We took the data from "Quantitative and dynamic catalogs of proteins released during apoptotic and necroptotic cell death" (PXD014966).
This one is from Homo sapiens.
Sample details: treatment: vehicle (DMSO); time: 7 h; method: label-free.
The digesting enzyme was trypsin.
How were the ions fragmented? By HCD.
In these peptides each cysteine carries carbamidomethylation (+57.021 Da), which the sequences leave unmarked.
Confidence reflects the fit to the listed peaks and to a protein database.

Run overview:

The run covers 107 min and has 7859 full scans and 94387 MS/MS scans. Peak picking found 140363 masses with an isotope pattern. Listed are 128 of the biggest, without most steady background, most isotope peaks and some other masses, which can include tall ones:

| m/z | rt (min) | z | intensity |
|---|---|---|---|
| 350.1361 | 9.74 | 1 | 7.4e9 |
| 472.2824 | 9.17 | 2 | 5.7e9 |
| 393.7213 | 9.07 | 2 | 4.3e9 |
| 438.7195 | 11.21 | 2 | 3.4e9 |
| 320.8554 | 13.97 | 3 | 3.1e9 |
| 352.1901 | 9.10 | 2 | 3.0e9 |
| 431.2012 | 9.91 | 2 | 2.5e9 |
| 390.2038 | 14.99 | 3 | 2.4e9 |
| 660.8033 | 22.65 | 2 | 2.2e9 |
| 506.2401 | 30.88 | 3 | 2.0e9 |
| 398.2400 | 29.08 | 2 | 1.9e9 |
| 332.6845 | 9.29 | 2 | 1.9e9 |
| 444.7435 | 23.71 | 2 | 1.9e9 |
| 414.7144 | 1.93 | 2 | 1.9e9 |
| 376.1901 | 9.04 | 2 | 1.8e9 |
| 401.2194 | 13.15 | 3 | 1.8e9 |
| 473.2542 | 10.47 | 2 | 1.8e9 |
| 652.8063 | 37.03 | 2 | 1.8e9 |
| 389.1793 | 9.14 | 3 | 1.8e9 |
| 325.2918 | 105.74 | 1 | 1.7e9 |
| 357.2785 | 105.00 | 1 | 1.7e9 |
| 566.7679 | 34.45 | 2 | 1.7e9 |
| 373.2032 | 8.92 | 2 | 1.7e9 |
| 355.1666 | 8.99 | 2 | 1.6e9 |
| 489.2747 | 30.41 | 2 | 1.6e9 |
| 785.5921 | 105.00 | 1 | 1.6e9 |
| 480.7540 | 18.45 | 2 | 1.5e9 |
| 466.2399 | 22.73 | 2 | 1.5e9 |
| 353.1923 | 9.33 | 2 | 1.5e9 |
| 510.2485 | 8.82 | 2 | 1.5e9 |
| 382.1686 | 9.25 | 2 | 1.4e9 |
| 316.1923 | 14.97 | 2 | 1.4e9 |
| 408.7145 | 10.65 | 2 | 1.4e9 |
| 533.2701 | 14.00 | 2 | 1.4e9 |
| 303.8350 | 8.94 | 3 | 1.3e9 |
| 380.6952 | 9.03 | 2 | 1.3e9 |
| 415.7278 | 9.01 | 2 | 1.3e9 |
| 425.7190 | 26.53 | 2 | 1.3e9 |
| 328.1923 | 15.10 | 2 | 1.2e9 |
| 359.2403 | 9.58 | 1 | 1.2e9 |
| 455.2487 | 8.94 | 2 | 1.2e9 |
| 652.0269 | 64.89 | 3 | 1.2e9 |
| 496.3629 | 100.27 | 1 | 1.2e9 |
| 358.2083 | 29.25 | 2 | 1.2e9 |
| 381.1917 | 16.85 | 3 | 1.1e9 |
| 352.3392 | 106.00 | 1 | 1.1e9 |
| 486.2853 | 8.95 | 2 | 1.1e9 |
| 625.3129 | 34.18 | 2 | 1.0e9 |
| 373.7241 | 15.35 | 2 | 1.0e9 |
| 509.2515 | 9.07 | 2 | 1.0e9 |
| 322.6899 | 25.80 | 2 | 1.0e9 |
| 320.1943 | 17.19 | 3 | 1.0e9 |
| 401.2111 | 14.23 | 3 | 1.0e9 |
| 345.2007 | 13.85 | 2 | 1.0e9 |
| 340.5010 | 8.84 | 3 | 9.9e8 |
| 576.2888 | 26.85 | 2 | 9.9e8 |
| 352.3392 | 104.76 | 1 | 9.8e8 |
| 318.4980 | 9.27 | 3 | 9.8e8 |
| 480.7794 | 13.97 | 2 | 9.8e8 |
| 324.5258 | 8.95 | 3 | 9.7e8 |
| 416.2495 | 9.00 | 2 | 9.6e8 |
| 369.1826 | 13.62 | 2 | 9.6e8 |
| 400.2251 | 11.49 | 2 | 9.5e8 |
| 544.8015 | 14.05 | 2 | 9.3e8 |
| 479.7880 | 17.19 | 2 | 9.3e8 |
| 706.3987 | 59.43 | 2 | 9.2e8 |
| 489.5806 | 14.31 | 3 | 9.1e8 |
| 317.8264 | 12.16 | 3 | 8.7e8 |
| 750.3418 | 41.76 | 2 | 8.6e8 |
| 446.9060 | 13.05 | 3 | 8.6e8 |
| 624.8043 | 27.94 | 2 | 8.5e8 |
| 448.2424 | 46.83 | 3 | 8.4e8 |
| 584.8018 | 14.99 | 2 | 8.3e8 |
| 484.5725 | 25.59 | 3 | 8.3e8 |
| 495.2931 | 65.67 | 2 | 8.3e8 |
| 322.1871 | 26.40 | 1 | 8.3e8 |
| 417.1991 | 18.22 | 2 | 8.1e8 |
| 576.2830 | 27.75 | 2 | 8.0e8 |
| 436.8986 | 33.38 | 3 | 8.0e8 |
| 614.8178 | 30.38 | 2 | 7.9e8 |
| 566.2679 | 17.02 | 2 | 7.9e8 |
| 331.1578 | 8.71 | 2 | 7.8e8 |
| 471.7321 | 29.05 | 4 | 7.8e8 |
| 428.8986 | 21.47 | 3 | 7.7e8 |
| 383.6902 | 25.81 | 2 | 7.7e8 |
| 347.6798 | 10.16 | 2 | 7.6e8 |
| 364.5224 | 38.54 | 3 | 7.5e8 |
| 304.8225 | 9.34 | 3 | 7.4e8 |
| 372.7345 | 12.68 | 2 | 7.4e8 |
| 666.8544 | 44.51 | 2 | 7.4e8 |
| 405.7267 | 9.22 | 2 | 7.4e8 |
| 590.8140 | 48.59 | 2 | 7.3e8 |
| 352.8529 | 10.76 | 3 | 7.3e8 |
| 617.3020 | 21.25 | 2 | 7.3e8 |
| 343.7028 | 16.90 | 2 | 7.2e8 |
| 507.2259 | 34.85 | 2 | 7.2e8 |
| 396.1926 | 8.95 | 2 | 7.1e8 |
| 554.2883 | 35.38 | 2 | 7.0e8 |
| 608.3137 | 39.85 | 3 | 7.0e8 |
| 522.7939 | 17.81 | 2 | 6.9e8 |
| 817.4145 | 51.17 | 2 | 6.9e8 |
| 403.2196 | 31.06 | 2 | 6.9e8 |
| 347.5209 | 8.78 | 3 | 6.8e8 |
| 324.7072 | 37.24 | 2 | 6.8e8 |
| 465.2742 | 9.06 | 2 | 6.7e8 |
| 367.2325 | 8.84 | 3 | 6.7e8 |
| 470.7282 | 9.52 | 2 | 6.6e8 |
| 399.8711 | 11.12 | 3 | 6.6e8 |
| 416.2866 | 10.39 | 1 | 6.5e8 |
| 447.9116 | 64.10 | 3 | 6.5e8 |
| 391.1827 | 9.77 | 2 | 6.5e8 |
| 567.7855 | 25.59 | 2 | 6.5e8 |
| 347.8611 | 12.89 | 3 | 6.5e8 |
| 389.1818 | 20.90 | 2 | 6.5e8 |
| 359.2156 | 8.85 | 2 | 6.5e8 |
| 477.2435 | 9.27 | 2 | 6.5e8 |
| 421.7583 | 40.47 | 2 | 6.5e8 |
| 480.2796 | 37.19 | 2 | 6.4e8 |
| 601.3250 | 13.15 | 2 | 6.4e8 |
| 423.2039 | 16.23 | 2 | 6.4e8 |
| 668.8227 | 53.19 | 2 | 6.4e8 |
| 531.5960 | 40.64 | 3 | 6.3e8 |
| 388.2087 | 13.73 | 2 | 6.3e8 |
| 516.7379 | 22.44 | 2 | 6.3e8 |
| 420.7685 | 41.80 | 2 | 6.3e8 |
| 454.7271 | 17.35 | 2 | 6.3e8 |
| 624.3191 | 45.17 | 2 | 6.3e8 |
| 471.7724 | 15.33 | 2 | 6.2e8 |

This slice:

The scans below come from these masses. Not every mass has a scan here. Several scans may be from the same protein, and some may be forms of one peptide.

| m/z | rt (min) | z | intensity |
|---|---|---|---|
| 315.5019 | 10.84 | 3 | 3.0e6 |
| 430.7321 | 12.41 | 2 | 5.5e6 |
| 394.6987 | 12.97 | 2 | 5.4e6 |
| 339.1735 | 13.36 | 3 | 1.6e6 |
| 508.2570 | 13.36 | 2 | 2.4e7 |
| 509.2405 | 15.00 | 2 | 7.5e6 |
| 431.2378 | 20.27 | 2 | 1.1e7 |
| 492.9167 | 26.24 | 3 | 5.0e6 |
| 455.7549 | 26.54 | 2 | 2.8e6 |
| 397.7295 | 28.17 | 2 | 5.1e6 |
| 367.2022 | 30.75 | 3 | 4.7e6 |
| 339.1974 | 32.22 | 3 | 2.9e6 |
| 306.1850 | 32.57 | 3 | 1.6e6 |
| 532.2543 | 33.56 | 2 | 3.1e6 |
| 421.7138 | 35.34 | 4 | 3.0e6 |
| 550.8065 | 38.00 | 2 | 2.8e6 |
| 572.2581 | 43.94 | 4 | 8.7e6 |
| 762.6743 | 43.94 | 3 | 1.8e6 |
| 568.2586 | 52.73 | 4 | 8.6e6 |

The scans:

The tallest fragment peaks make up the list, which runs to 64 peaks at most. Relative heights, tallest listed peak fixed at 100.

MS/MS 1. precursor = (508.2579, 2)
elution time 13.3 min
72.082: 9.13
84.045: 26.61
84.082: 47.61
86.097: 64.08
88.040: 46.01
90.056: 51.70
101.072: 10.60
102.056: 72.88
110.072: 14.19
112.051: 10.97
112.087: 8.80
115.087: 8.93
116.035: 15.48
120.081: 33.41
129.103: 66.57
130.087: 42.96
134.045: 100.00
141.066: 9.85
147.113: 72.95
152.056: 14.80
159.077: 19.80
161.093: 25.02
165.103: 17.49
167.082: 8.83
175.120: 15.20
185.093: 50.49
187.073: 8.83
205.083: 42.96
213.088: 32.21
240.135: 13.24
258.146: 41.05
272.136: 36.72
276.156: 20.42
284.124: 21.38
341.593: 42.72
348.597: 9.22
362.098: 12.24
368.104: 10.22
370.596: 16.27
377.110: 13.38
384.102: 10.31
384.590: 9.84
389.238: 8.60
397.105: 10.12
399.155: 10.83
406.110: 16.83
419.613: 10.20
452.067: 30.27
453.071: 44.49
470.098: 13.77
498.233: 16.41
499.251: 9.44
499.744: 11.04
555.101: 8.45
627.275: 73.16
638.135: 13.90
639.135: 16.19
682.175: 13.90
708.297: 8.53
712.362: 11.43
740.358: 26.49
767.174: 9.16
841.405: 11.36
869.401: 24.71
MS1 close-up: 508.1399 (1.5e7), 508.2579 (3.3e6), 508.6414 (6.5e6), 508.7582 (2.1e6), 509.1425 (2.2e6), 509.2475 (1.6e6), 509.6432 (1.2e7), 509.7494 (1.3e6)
Sequence: RDPEEIEK, probability 99%
Fragment ions: [(147.113, "y_1"), (276.156, "y_2"), (389.238, "y_3"), (272.136, "b_2"), (498.233, "b_4"), (627.275, "b_5"), (740.358, "b_6"), (869.401, "b_7"), (129.103, "y_1-H2O"), (130.087, "y_1-NH3"), (258.146, "y_2-H2O"), (712.362, "a_6"), (841.405, "a_7"), (499.251, "prec-H2O++"), (499.744, "prec-NH3++"), (84.045, "immonium E-H2O"), (84.082, "immonium K-NH3"), (86.097, "immonium L/I"), (88.040, "immonium D"), (102.056, "immonium E"), (112.087, "immonium R-NH3")]

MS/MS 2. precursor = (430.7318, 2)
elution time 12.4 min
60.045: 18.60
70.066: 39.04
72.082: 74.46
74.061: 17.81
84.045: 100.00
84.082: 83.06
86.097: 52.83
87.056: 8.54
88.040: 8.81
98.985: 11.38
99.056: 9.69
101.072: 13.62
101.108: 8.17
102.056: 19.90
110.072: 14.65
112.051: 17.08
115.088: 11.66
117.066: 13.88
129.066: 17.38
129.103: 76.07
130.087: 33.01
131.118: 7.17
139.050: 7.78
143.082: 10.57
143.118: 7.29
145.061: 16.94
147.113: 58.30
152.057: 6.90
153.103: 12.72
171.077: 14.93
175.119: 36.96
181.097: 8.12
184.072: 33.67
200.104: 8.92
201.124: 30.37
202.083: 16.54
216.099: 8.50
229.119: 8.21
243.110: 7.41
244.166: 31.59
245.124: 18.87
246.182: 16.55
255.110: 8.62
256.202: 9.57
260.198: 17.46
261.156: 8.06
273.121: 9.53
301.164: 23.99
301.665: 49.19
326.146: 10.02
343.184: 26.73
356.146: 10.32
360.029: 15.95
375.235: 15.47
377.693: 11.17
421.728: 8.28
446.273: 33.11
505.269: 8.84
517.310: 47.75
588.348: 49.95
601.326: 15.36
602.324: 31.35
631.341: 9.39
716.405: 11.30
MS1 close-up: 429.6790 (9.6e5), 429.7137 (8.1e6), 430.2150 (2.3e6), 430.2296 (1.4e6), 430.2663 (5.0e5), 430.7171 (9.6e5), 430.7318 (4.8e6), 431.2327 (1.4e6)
Sequence: GSGAAAATVR, probability 99%
Fragment ions: [(175.119, "y_1"), (375.235, "y_3"), (446.273, "y_4"), (517.310, "y_5"), (588.348, "y_6"), (716.405, "y_8"), (145.061, "b_2"), (202.083, "b_3"), (273.121, "b_4"), (184.072, "b_3-H2O"), (255.110, "b_4-H2O"), (326.146, "b_5-H2O"), (117.066, "a_2"), (245.124, "a_4"), (421.728, "prec-H2O++"), (200.104, "int. GAA"), (216.099, "int. SGA"), (60.045, "immonium S"), (72.082, "immonium V"), (74.061, "immonium T")]

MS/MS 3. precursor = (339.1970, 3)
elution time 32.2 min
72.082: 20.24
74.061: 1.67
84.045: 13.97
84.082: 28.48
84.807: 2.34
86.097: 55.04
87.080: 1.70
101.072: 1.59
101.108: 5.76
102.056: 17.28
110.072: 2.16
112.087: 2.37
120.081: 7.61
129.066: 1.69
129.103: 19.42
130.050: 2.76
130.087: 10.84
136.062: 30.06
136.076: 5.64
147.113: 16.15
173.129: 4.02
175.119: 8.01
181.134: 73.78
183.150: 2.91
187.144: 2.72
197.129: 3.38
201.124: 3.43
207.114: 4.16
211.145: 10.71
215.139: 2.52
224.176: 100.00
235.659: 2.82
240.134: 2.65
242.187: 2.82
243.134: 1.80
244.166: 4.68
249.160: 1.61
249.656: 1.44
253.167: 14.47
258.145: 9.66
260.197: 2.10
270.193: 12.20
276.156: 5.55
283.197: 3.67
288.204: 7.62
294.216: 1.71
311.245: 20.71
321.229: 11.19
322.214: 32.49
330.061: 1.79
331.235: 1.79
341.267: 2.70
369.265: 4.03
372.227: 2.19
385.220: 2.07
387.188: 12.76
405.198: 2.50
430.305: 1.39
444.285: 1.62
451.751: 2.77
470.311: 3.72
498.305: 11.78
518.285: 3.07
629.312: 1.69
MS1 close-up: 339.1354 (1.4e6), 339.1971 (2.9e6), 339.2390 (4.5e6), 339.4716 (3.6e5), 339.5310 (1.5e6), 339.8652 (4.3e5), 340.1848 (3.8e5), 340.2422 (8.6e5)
Sequence: LRVELEEK, probability 99%
Fragment ions: [(147.113, "y_1"), (74.061, "y_1++"), (276.156, "y_2"), (405.198, "y_3"), (518.285, "y_4"), (451.751, "y_7++"), (270.193, "b_2"), (369.265, "b_3"), (498.305, "b_4"), (249.656, "b_4++"), (129.103, "y_1-H2O"), (130.087, "y_1-NH3"), (258.145, "y_2-H2O"), (387.188, "y_3-H2O"), (629.312, "y_5-H2O"), (253.167, "b_2-NH3"), (341.267, "a_3"), (470.311, "a_4"), (385.220, "int. RVE"), (72.082, "immonium V"), (84.045, "immonium E-H2O"), (84.082, "immonium K-NH3"), (86.097, "immonium L/I"), (101.108, "immonium K"), (102.056, "immonium E"), (112.087, "immonium R-NH3")]

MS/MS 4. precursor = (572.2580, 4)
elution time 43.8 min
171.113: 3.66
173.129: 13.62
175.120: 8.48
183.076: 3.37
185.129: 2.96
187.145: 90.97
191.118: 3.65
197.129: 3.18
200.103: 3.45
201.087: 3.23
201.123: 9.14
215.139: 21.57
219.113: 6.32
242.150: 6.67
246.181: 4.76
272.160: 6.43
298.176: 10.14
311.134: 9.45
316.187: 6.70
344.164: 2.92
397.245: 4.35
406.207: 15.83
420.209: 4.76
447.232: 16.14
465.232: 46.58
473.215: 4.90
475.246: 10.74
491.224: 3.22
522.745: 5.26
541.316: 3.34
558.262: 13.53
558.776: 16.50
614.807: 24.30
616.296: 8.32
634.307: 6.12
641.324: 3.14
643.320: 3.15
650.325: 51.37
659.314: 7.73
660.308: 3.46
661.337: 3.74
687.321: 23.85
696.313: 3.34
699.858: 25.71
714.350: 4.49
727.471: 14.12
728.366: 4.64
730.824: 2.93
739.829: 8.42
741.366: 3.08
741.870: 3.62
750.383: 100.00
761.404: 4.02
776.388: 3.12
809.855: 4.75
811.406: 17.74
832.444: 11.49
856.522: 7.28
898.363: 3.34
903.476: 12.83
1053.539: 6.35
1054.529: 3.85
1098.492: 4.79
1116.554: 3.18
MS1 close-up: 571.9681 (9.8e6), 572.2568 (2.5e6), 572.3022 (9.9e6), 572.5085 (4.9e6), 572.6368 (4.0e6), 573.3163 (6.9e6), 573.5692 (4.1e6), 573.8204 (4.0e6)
Sequence: QAQYLGM[Oxidation]SCDGPFKPDHYR, probability 99%
Fragment ions: [(175.120, "y_1"), (475.246, "y_3"), (687.321, "y_5"), (344.164, "y_5++"), (1116.554, "y_9"), (558.776, "y_9++"), (616.296, "y_10++"), (696.313, "y_11++"), (739.829, "y_12++"), (200.103, "b_2"), (491.224, "b_4"), (661.337, "b_6"), (730.824, "y_12-H2O++"), (183.076, "b_2-NH3"), (311.134, "b_3-NH3"), (473.215, "b_4-H2O"), (643.320, "b_6-H2O")]

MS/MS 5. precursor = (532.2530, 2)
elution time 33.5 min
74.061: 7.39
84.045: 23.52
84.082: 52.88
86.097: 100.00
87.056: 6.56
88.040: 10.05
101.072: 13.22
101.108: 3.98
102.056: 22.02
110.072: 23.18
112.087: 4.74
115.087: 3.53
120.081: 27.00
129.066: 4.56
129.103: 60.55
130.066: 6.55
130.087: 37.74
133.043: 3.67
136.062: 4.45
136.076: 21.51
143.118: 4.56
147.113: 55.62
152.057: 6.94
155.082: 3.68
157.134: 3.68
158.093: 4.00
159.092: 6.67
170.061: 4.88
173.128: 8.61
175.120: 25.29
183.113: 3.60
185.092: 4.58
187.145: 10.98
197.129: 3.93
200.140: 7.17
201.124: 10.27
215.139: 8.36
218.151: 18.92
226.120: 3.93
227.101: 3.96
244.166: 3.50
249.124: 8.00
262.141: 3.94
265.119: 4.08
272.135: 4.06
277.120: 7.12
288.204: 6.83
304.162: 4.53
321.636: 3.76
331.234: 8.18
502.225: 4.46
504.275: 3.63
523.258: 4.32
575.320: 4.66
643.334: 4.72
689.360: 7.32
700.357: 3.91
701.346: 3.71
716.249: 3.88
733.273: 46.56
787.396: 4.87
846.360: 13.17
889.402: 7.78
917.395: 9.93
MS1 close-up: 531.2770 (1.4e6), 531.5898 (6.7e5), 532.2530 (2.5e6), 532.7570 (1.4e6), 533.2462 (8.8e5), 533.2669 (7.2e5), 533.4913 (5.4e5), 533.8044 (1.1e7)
Sequence: RDWCDLAK, probability 90%
Fragment ions: [(147.113, "y_1"), (218.151, "y_2"), (331.234, "y_3"), (272.135, "b_2"), (733.273, "b_5"), (846.360, "b_6"), (917.395, "b_7"), (129.103, "y_1-H2O"), (130.087, "y_1-NH3"), (200.140, "y_2-H2O"), (201.124, "y_2-NH3"), (716.249, "b_5-NH3"), (889.402, "a_7"), (84.082, "immonium K-NH3"), (86.097, "immonium L/I"), (88.040, "immonium D"), (101.108, "immonium K"), (112.087, "immonium R-NH3"), (133.043, "immonium C(cam)"), (159.092, "immonium W")]

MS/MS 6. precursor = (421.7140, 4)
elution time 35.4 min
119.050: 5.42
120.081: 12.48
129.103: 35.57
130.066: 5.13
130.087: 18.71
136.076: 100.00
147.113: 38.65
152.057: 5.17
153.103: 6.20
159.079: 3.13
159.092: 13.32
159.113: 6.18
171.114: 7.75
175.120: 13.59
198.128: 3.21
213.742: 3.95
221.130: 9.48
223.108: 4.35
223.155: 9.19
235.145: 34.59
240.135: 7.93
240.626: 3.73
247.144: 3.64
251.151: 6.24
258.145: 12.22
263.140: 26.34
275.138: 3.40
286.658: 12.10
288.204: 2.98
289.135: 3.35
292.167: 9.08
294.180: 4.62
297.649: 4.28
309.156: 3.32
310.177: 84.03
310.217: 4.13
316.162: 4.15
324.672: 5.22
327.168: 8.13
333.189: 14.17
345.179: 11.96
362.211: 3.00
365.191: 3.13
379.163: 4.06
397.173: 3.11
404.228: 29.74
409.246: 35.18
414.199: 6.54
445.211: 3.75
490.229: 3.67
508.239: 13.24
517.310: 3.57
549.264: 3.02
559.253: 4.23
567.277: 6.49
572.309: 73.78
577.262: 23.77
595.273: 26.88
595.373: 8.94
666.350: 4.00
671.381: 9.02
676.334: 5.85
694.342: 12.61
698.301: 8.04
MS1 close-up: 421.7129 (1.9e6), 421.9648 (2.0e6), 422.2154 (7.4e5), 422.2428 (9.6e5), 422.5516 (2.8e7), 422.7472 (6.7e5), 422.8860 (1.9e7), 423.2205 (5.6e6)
Sequence: unassigned
A peptide near this m/z would explain some peaks: KESYSVYVYK/3 at m/z 422.55, with y_1 147.113, b_2 258.145, y_2 310.177, b_3 345.179, y_3 409.246, b_4 508.239, y_4 572.309, b_5 595.273, y_5 671.381, b_6 694.342

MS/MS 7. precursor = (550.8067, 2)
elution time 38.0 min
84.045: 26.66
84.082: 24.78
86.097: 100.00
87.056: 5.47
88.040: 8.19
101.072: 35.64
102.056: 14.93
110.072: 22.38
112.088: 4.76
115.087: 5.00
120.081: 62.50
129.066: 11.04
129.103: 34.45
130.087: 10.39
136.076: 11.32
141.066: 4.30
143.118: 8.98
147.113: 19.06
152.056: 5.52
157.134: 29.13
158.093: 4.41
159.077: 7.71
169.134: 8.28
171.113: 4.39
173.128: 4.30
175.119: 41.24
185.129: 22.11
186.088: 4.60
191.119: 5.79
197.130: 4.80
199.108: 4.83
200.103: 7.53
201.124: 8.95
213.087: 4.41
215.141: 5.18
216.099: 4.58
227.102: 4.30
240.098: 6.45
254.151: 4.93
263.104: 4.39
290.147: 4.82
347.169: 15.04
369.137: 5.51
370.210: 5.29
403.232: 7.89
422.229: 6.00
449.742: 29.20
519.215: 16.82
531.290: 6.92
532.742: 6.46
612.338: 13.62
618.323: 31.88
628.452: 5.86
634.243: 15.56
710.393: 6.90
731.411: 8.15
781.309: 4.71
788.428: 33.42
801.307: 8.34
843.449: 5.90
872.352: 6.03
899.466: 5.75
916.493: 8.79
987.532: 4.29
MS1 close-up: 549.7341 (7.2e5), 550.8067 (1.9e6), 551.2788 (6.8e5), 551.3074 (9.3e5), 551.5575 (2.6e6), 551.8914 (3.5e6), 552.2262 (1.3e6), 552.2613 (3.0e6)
Sequence: LAQGISQLDR, probability 99%
Fragment ions: [(175.119, "y_1"), (290.147, "y_2"), (403.232, "y_3"), (531.290, "y_4"), (618.323, "y_5"), (731.411, "y_6"), (788.428, "y_7"), (916.493, "y_8"), (987.532, "y_9"), (185.129, "b_2"), (370.210, "b_4"), (158.093, "y_1-NH3"), (899.466, "y_8-NH3"), (449.742, "y_8-H2O++"), (157.134, "a_2"), (84.045, "immonium Q-NH3"), (86.097, "immonium L/I"), (88.040, "immonium D"), (101.072, "immonium Q"), (112.088, "immonium R-NH3")]
Looks chimeric with: SGEHDFGAAFDGDGDR/3 at m/z 551.56, with y_3 347.169, y_5 519.215, y_6 634.243, y_7 781.309, b_9 872.352

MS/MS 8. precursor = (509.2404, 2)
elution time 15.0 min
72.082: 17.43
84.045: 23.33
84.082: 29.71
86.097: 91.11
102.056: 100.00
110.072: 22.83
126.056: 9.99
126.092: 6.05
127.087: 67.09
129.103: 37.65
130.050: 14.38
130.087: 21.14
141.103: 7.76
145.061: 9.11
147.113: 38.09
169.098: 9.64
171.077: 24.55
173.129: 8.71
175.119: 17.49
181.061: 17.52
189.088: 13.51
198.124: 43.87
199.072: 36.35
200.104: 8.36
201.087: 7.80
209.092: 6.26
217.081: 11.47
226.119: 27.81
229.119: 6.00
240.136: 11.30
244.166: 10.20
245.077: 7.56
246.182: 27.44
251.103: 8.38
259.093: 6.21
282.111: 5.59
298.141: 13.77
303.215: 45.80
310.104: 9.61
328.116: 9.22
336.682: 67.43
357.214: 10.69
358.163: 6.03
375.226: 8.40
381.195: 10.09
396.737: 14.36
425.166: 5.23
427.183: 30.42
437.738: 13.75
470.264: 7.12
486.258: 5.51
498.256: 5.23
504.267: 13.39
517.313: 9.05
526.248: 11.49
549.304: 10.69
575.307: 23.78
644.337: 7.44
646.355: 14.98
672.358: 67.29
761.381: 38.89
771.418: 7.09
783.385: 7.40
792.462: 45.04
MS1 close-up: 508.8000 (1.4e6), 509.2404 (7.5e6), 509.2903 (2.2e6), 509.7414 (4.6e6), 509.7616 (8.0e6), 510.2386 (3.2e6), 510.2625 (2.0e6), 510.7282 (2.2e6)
Sequence: ESEPAEEVK, probability 99%
Fragment ions: [(147.113, "y_1"), (246.182, "y_2"), (375.226, "y_3"), (504.267, "y_4"), (575.307, "y_5"), (672.358, "y_6"), (336.682, "y_6++"), (217.081, "b_2"), (129.103, "y_1-H2O"), (130.087, "y_1-NH3"), (357.214, "y_3-H2O"), (486.258, "y_4-H2O"), (783.385, "y_7-H2O"), (199.072, "b_2-H2O"), (328.116, "b_3-H2O"), (425.166, "b_4-H2O"), (102.056, "a_1"), (189.088, "a_2"), (298.141, "int. EPA"), (358.163, "int. EEV"), (427.183, "int. EPAE"), (72.082, "immonium V"), (84.045, "immonium E-H2O"), (84.082, "immonium K-NH3")]

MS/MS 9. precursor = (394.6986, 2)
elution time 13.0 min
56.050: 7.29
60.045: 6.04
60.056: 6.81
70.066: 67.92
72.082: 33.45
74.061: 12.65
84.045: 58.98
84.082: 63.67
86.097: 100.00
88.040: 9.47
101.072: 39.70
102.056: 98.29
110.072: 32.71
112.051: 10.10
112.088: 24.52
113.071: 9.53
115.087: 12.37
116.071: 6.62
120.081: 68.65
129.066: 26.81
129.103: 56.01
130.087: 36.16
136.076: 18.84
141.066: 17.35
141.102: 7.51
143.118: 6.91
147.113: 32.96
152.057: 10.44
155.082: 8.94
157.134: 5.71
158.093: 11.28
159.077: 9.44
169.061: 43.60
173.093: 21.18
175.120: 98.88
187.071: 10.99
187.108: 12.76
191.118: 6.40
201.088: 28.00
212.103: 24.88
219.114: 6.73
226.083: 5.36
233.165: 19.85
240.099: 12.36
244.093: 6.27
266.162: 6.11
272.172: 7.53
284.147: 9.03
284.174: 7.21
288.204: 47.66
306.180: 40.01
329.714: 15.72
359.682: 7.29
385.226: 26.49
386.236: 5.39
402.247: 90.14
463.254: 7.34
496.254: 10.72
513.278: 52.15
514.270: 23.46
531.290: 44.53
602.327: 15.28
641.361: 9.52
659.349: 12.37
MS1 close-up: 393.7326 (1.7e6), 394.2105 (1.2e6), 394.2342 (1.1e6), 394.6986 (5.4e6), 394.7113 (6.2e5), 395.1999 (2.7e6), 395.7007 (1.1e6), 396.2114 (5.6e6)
Sequence: EGAENLR, probability 99%
Fragment ions: [(175.120, "y_1"), (288.204, "y_2"), (402.247, "y_3"), (531.290, "y_4"), (602.327, "y_5"), (659.349, "y_6"), (187.071, "b_2"), (158.093, "y_1-NH3"), (513.278, "y_4-H2O"), (169.061, "b_2-H2O"), (240.099, "b_3-H2O"), (102.056, "a_1"), (159.077, "a_2"), (101.072, "int. GA-CO"), (129.066, "int. GA"), (173.093, "int. AE-CO"), (201.088, "int. AE"), (226.083, "int. EN-H2O"), (244.093, "int. EN"), (84.045, "immonium E-H2O"), (86.097, "immonium L/I"), (112.088, "immonium R-NH3")]

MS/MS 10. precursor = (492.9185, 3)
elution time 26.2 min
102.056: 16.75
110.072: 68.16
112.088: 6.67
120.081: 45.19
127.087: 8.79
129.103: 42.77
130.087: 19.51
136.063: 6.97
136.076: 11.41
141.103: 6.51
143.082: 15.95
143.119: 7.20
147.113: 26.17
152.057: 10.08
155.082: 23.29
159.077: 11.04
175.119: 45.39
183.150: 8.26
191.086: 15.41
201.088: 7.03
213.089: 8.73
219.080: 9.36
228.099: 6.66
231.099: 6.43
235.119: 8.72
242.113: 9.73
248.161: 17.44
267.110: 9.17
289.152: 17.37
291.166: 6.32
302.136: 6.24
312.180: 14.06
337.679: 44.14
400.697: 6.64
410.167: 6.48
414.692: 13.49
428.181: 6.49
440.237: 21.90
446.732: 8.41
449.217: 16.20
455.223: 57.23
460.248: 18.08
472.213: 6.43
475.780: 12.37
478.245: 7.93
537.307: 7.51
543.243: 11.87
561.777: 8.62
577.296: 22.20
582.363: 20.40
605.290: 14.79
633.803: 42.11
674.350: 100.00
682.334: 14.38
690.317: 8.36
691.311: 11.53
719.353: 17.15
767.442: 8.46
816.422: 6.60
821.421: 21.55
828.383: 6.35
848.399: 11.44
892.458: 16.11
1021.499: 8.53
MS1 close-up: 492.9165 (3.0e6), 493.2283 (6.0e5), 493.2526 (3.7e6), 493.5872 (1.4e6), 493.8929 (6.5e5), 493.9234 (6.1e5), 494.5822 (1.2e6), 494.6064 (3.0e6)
Sequence: IPGSTEAFPHQHR, probability 99%
Fragment ions: [(175.119, "y_1"), (312.180, "y_2"), (440.237, "y_3"), (577.296, "y_4"), (289.152, "y_4++"), (674.350, "y_5"), (337.679, "y_5++"), (821.421, "y_6"), (892.458, "y_7"), (446.732, "y_7++"), (1021.499, "y_8"), (561.777, "y_9++"), (605.290, "y_10++"), (633.803, "y_11++"), (682.334, "y_12++"), (455.223, "y_12+++"), (183.150, "a_2"), (127.087, "int. PG-CO"), (155.082, "int. PG"), (201.088, "int. EA"), (213.089, "int. TE-H2O"), (231.099, "int. TE"), (235.119, "int. PH"), (242.113, "int. PGS"), (302.136, "int. TEA"), (543.243, "int. PGSTEA"), (102.056, "immonium E"), (110.072, "immonium H"), (112.088, "immonium R-NH3"), (120.081, "immonium F")]

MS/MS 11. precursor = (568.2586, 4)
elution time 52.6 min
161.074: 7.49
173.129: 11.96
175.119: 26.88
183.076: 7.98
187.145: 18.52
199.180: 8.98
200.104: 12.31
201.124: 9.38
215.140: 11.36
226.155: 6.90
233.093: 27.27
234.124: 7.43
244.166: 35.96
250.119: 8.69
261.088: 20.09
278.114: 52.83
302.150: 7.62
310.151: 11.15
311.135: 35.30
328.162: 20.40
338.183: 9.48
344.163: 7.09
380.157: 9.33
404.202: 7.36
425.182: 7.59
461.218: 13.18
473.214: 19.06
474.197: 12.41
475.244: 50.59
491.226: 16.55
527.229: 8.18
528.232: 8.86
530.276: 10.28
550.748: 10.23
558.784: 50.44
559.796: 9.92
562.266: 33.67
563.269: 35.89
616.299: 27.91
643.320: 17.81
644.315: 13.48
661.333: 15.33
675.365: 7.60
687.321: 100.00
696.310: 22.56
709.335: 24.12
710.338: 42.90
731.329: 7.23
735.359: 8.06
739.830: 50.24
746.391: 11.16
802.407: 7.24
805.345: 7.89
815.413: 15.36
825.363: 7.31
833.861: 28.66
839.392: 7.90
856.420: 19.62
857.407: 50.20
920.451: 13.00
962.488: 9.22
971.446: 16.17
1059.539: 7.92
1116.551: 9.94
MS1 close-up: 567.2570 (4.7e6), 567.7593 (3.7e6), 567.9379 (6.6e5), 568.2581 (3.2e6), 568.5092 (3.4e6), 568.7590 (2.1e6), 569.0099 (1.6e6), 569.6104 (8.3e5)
Compared with scan 4, this peptide measures about 16.00 Da lighter. Recurring here: that scan's y_3, y_5, y_5++, y_9, y_9++, y_10++, y_11++ and y_12++.
Sequence: QAQYLGMSCDGPFKPDHYR, probability 99%
Fragment ions: [(175.119, "y_1"), (338.183, "y_2"), (475.244, "y_3"), (687.321, "y_5"), (344.163, "y_5++"), (815.413, "y_6"), (962.488, "y_7"), (1059.539, "y_8"), (530.276, "y_8++"), (1116.551, "y_9"), (558.784, "y_9++"), (616.299, "y_10++"), (696.310, "y_11++"), (739.830, "y_12++"), (805.345, "y_13++"), (833.861, "y_14++"), (200.104, "b_2"), (328.162, "b_3"), (491.226, "b_4"), (661.333, "b_6"), (183.076, "b_2-NH3"), (310.151, "b_3-H2O"), (311.135, "b_3-NH3"), (473.214, "b_4-H2O"), (474.197, "b_4-NH3"), (643.320, "b_6-H2O"), (644.315, "b_6-NH3"), (226.155, "int. KP"), (302.150, "int. GPF")]

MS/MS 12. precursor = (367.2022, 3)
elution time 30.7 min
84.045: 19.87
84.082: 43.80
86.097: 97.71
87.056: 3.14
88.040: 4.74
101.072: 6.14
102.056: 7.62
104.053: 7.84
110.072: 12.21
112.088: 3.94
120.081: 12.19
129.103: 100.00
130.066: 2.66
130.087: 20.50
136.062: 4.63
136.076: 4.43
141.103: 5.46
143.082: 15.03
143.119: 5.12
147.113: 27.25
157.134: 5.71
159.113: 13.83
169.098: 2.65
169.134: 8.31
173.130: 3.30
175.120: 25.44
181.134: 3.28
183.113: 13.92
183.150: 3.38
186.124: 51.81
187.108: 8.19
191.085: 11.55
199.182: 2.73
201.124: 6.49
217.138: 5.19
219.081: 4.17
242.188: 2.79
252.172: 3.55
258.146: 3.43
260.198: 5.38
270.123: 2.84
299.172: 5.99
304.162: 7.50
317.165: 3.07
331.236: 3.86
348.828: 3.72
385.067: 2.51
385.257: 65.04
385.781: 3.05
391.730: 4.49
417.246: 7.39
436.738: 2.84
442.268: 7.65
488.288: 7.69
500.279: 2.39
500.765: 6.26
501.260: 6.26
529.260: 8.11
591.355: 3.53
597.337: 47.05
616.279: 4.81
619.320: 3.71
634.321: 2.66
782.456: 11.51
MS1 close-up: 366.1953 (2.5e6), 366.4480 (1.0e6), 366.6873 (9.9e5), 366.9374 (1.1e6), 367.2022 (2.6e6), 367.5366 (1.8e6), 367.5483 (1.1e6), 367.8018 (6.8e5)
Sequence: VSMGKPDPLR, probability 99%
Fragment ions: [(175.120, "y_1"), (385.257, "y_3"), (500.279, "y_4"), (597.337, "y_5"), (299.172, "y_5++"), (782.456, "y_7"), (391.730, "y_7++"), (500.765, "y_9++"), (187.108, "b_2"), (169.098, "b_2-H2O"), (159.113, "a_2"), (317.165, "int. MGK"), (84.082, "immonium K-NH3"), (86.097, "immonium L/I"), (88.040, "immonium D"), (104.053, "immonium M"), (112.088, "immonium R-NH3")]

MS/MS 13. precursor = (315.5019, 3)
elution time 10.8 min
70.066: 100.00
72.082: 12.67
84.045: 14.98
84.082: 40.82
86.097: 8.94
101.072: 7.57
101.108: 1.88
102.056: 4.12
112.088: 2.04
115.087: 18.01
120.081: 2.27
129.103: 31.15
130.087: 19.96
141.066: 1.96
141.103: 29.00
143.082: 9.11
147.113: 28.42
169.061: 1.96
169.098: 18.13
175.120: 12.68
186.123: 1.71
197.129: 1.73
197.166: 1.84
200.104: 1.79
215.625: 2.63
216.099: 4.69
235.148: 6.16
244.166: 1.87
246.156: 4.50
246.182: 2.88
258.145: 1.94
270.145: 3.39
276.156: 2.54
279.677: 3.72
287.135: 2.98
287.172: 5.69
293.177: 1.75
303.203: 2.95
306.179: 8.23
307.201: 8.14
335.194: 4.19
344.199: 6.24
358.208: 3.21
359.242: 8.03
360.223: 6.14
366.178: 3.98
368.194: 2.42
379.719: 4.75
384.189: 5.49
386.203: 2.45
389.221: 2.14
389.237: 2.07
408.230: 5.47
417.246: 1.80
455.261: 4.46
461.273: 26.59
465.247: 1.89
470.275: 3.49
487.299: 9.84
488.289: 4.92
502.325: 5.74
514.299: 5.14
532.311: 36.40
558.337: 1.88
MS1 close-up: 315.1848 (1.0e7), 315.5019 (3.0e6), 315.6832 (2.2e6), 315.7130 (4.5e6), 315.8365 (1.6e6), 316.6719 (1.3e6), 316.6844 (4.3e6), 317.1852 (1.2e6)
Sequence: EGAENLRR, probability 90%
Fragment ions: [(175.120, "y_1"), (279.677, "y_4++"), (344.199, "y_5++"), (379.719, "y_6++"), (408.230, "y_7++"), (335.194, "y_5-H2O++"), (169.061, "b_2-H2O"), (102.056, "a_1"), (84.045, "immonium E-H2O"), (86.097, "immonium L/I"), (112.088, "immonium R-NH3")]

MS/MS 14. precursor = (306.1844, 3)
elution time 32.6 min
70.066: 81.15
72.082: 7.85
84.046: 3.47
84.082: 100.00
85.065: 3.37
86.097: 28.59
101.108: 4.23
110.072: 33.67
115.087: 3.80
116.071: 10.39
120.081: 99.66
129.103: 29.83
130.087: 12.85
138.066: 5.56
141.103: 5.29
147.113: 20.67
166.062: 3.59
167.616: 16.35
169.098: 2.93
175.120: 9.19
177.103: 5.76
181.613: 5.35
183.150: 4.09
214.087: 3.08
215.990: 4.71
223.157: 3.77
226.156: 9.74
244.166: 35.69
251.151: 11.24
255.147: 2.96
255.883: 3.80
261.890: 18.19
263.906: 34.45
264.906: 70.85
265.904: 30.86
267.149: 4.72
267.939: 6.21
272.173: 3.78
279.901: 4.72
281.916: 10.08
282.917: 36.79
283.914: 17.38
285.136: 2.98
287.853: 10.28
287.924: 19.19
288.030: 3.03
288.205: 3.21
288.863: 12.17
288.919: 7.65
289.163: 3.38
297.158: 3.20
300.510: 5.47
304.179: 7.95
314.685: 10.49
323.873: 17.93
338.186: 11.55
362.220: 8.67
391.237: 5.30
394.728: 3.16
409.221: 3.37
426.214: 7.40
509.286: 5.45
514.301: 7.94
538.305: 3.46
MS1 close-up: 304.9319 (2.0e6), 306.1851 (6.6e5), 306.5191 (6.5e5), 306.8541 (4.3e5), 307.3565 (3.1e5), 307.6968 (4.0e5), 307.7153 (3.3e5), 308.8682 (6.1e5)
Sequence: KLHFFPK, probability 99%
Fragment ions: [(147.113, "y_1"), (244.166, "y_2"), (391.237, "y_3"), (538.305, "y_4"), (338.186, "y_5++"), (394.728, "y_6++"), (129.103, "y_1-H2O"), (130.087, "y_1-NH3"), (226.156, "y_2-H2O"), (362.220, "b_3-NH3"), (181.613, "b_3-NH3++"), (509.286, "b_4-NH3"), (255.147, "b_4-NH3++"), (101.108, "a_1"), (300.510, "prec-NH3+++"), (70.066, "immonium P"), (84.082, "immonium K-NH3"), (86.097, "immonium L/I"), (110.072, "immonium H"), (120.081, "immonium F")]

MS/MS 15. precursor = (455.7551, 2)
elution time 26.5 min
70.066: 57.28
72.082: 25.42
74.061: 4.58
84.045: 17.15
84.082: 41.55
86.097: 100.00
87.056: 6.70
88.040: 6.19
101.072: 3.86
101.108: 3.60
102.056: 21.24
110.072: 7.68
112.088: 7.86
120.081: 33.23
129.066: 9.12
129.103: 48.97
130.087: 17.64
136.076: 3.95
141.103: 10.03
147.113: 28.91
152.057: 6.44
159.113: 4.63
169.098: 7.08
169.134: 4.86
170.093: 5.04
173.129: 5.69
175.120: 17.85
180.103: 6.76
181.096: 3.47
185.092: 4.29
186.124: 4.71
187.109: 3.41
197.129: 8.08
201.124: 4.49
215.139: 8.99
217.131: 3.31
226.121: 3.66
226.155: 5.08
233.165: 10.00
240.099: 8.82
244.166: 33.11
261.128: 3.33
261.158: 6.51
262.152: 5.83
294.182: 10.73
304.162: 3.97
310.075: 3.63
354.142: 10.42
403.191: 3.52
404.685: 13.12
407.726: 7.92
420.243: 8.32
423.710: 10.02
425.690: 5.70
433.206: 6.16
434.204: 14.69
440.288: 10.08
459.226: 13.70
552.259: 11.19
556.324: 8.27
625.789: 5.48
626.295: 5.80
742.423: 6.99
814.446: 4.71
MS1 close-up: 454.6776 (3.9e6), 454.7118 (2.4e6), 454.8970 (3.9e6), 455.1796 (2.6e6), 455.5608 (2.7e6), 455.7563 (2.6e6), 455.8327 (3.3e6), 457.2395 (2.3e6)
Sequence: not identified

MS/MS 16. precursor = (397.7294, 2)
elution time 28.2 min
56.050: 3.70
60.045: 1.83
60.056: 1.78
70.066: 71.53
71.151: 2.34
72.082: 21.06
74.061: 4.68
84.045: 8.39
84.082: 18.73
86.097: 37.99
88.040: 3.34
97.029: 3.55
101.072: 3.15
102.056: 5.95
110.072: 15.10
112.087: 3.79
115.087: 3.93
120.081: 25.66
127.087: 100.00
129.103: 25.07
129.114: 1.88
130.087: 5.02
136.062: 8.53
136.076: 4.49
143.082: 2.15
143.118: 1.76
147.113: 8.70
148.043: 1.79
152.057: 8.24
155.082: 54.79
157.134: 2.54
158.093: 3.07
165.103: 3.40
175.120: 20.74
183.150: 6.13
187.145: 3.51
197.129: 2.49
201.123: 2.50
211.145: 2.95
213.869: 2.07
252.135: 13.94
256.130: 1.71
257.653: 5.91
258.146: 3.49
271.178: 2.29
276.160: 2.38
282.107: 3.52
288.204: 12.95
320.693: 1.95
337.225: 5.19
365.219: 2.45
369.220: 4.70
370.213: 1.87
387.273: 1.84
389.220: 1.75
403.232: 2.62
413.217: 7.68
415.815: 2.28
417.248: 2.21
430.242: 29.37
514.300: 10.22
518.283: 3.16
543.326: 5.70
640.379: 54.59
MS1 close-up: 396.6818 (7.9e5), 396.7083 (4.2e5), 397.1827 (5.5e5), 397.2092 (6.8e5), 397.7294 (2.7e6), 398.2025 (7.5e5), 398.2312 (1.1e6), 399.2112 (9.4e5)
Sequence: GPPLPSAR, probability 95%
Fragment ions: [(175.120, "y_1"), (430.242, "y_4"), (543.326, "y_5"), (640.379, "y_6"), (320.693, "y_6++"), (369.220, "y_7++"), (155.082, "b_2"), (252.135, "b_3"), (365.219, "b_4"), (158.093, "y_1-NH3"), (413.217, "y_4-NH3"), (127.087, "a_2"), (337.225, "a_4"), (389.220, "prec-NH3++"), (183.150, "int. PL-CO"), (211.145, "int. PL"), (256.130, "int. PSA"), (60.045, "immonium S"), (70.066, "immonium P"), (86.097, "immonium L/I"), (112.087, "immonium R-NH3"), (129.114, "immonium R")]

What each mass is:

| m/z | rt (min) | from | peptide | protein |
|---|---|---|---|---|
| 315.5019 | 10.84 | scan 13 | EGAENLRR | PKN1 |
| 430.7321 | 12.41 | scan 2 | GSGAAAATVR | COG5 |
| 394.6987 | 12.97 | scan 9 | EGAENLR | PKN1 (or a close relative) |
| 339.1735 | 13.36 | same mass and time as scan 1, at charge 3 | RDPEEIEK | RPSA (or a close relative) |
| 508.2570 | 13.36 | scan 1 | RDPEEIEK | RPSA (or a close relative) |
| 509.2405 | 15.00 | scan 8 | ESEPAEEVK | POLA1 |
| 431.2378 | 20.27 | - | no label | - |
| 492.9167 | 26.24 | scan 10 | IPGSTEAFPHQHR | SIN3A |
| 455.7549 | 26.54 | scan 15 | no label | - |
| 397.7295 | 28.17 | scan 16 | GPPLPSAR | COPRS |
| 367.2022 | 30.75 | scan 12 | VSMGKPDPLR | RNASEH2C |
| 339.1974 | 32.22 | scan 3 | LRVELEEK | EP400 |
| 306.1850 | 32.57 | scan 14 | KLHFFPK | CASP6 |
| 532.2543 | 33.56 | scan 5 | RDWCDLAK | POLA1 |
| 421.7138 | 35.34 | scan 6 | no label | - |
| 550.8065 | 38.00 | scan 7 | LAQGISQLDR | COG5 |
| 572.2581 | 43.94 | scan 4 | QAQYLGM[Oxidation]SCDGPFKPDHYR | AHCY |
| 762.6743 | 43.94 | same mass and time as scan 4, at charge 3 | QAQYLGM[Oxidation]SCDGPFKPDHYR | AHCY |
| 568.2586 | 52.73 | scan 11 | QAQYLGMSCDGPFKPDHYR | AHCY |

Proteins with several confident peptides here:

- Scans 2 and 7: 2 peptides of Conserved oligomeric Golgi complex subunit 5 (COG5, Q9UP83). These scans cover residues 48-57 and 95-104 of its 860 residues.
- Scans 5 and 8: 2 peptides of DNA polymerase alpha catalytic subunit (POLA1, P09884). These scans cover residues 276-284 and 1082-1089 of its 1462 residues.
- Scans 9 and 13: 2 peptides of Serine/threonine-protein kinase N1 (PKN1, Q16512). These scans cover residues 54-61 of its 942 residues. 1 of the peptides could also come from a close relative.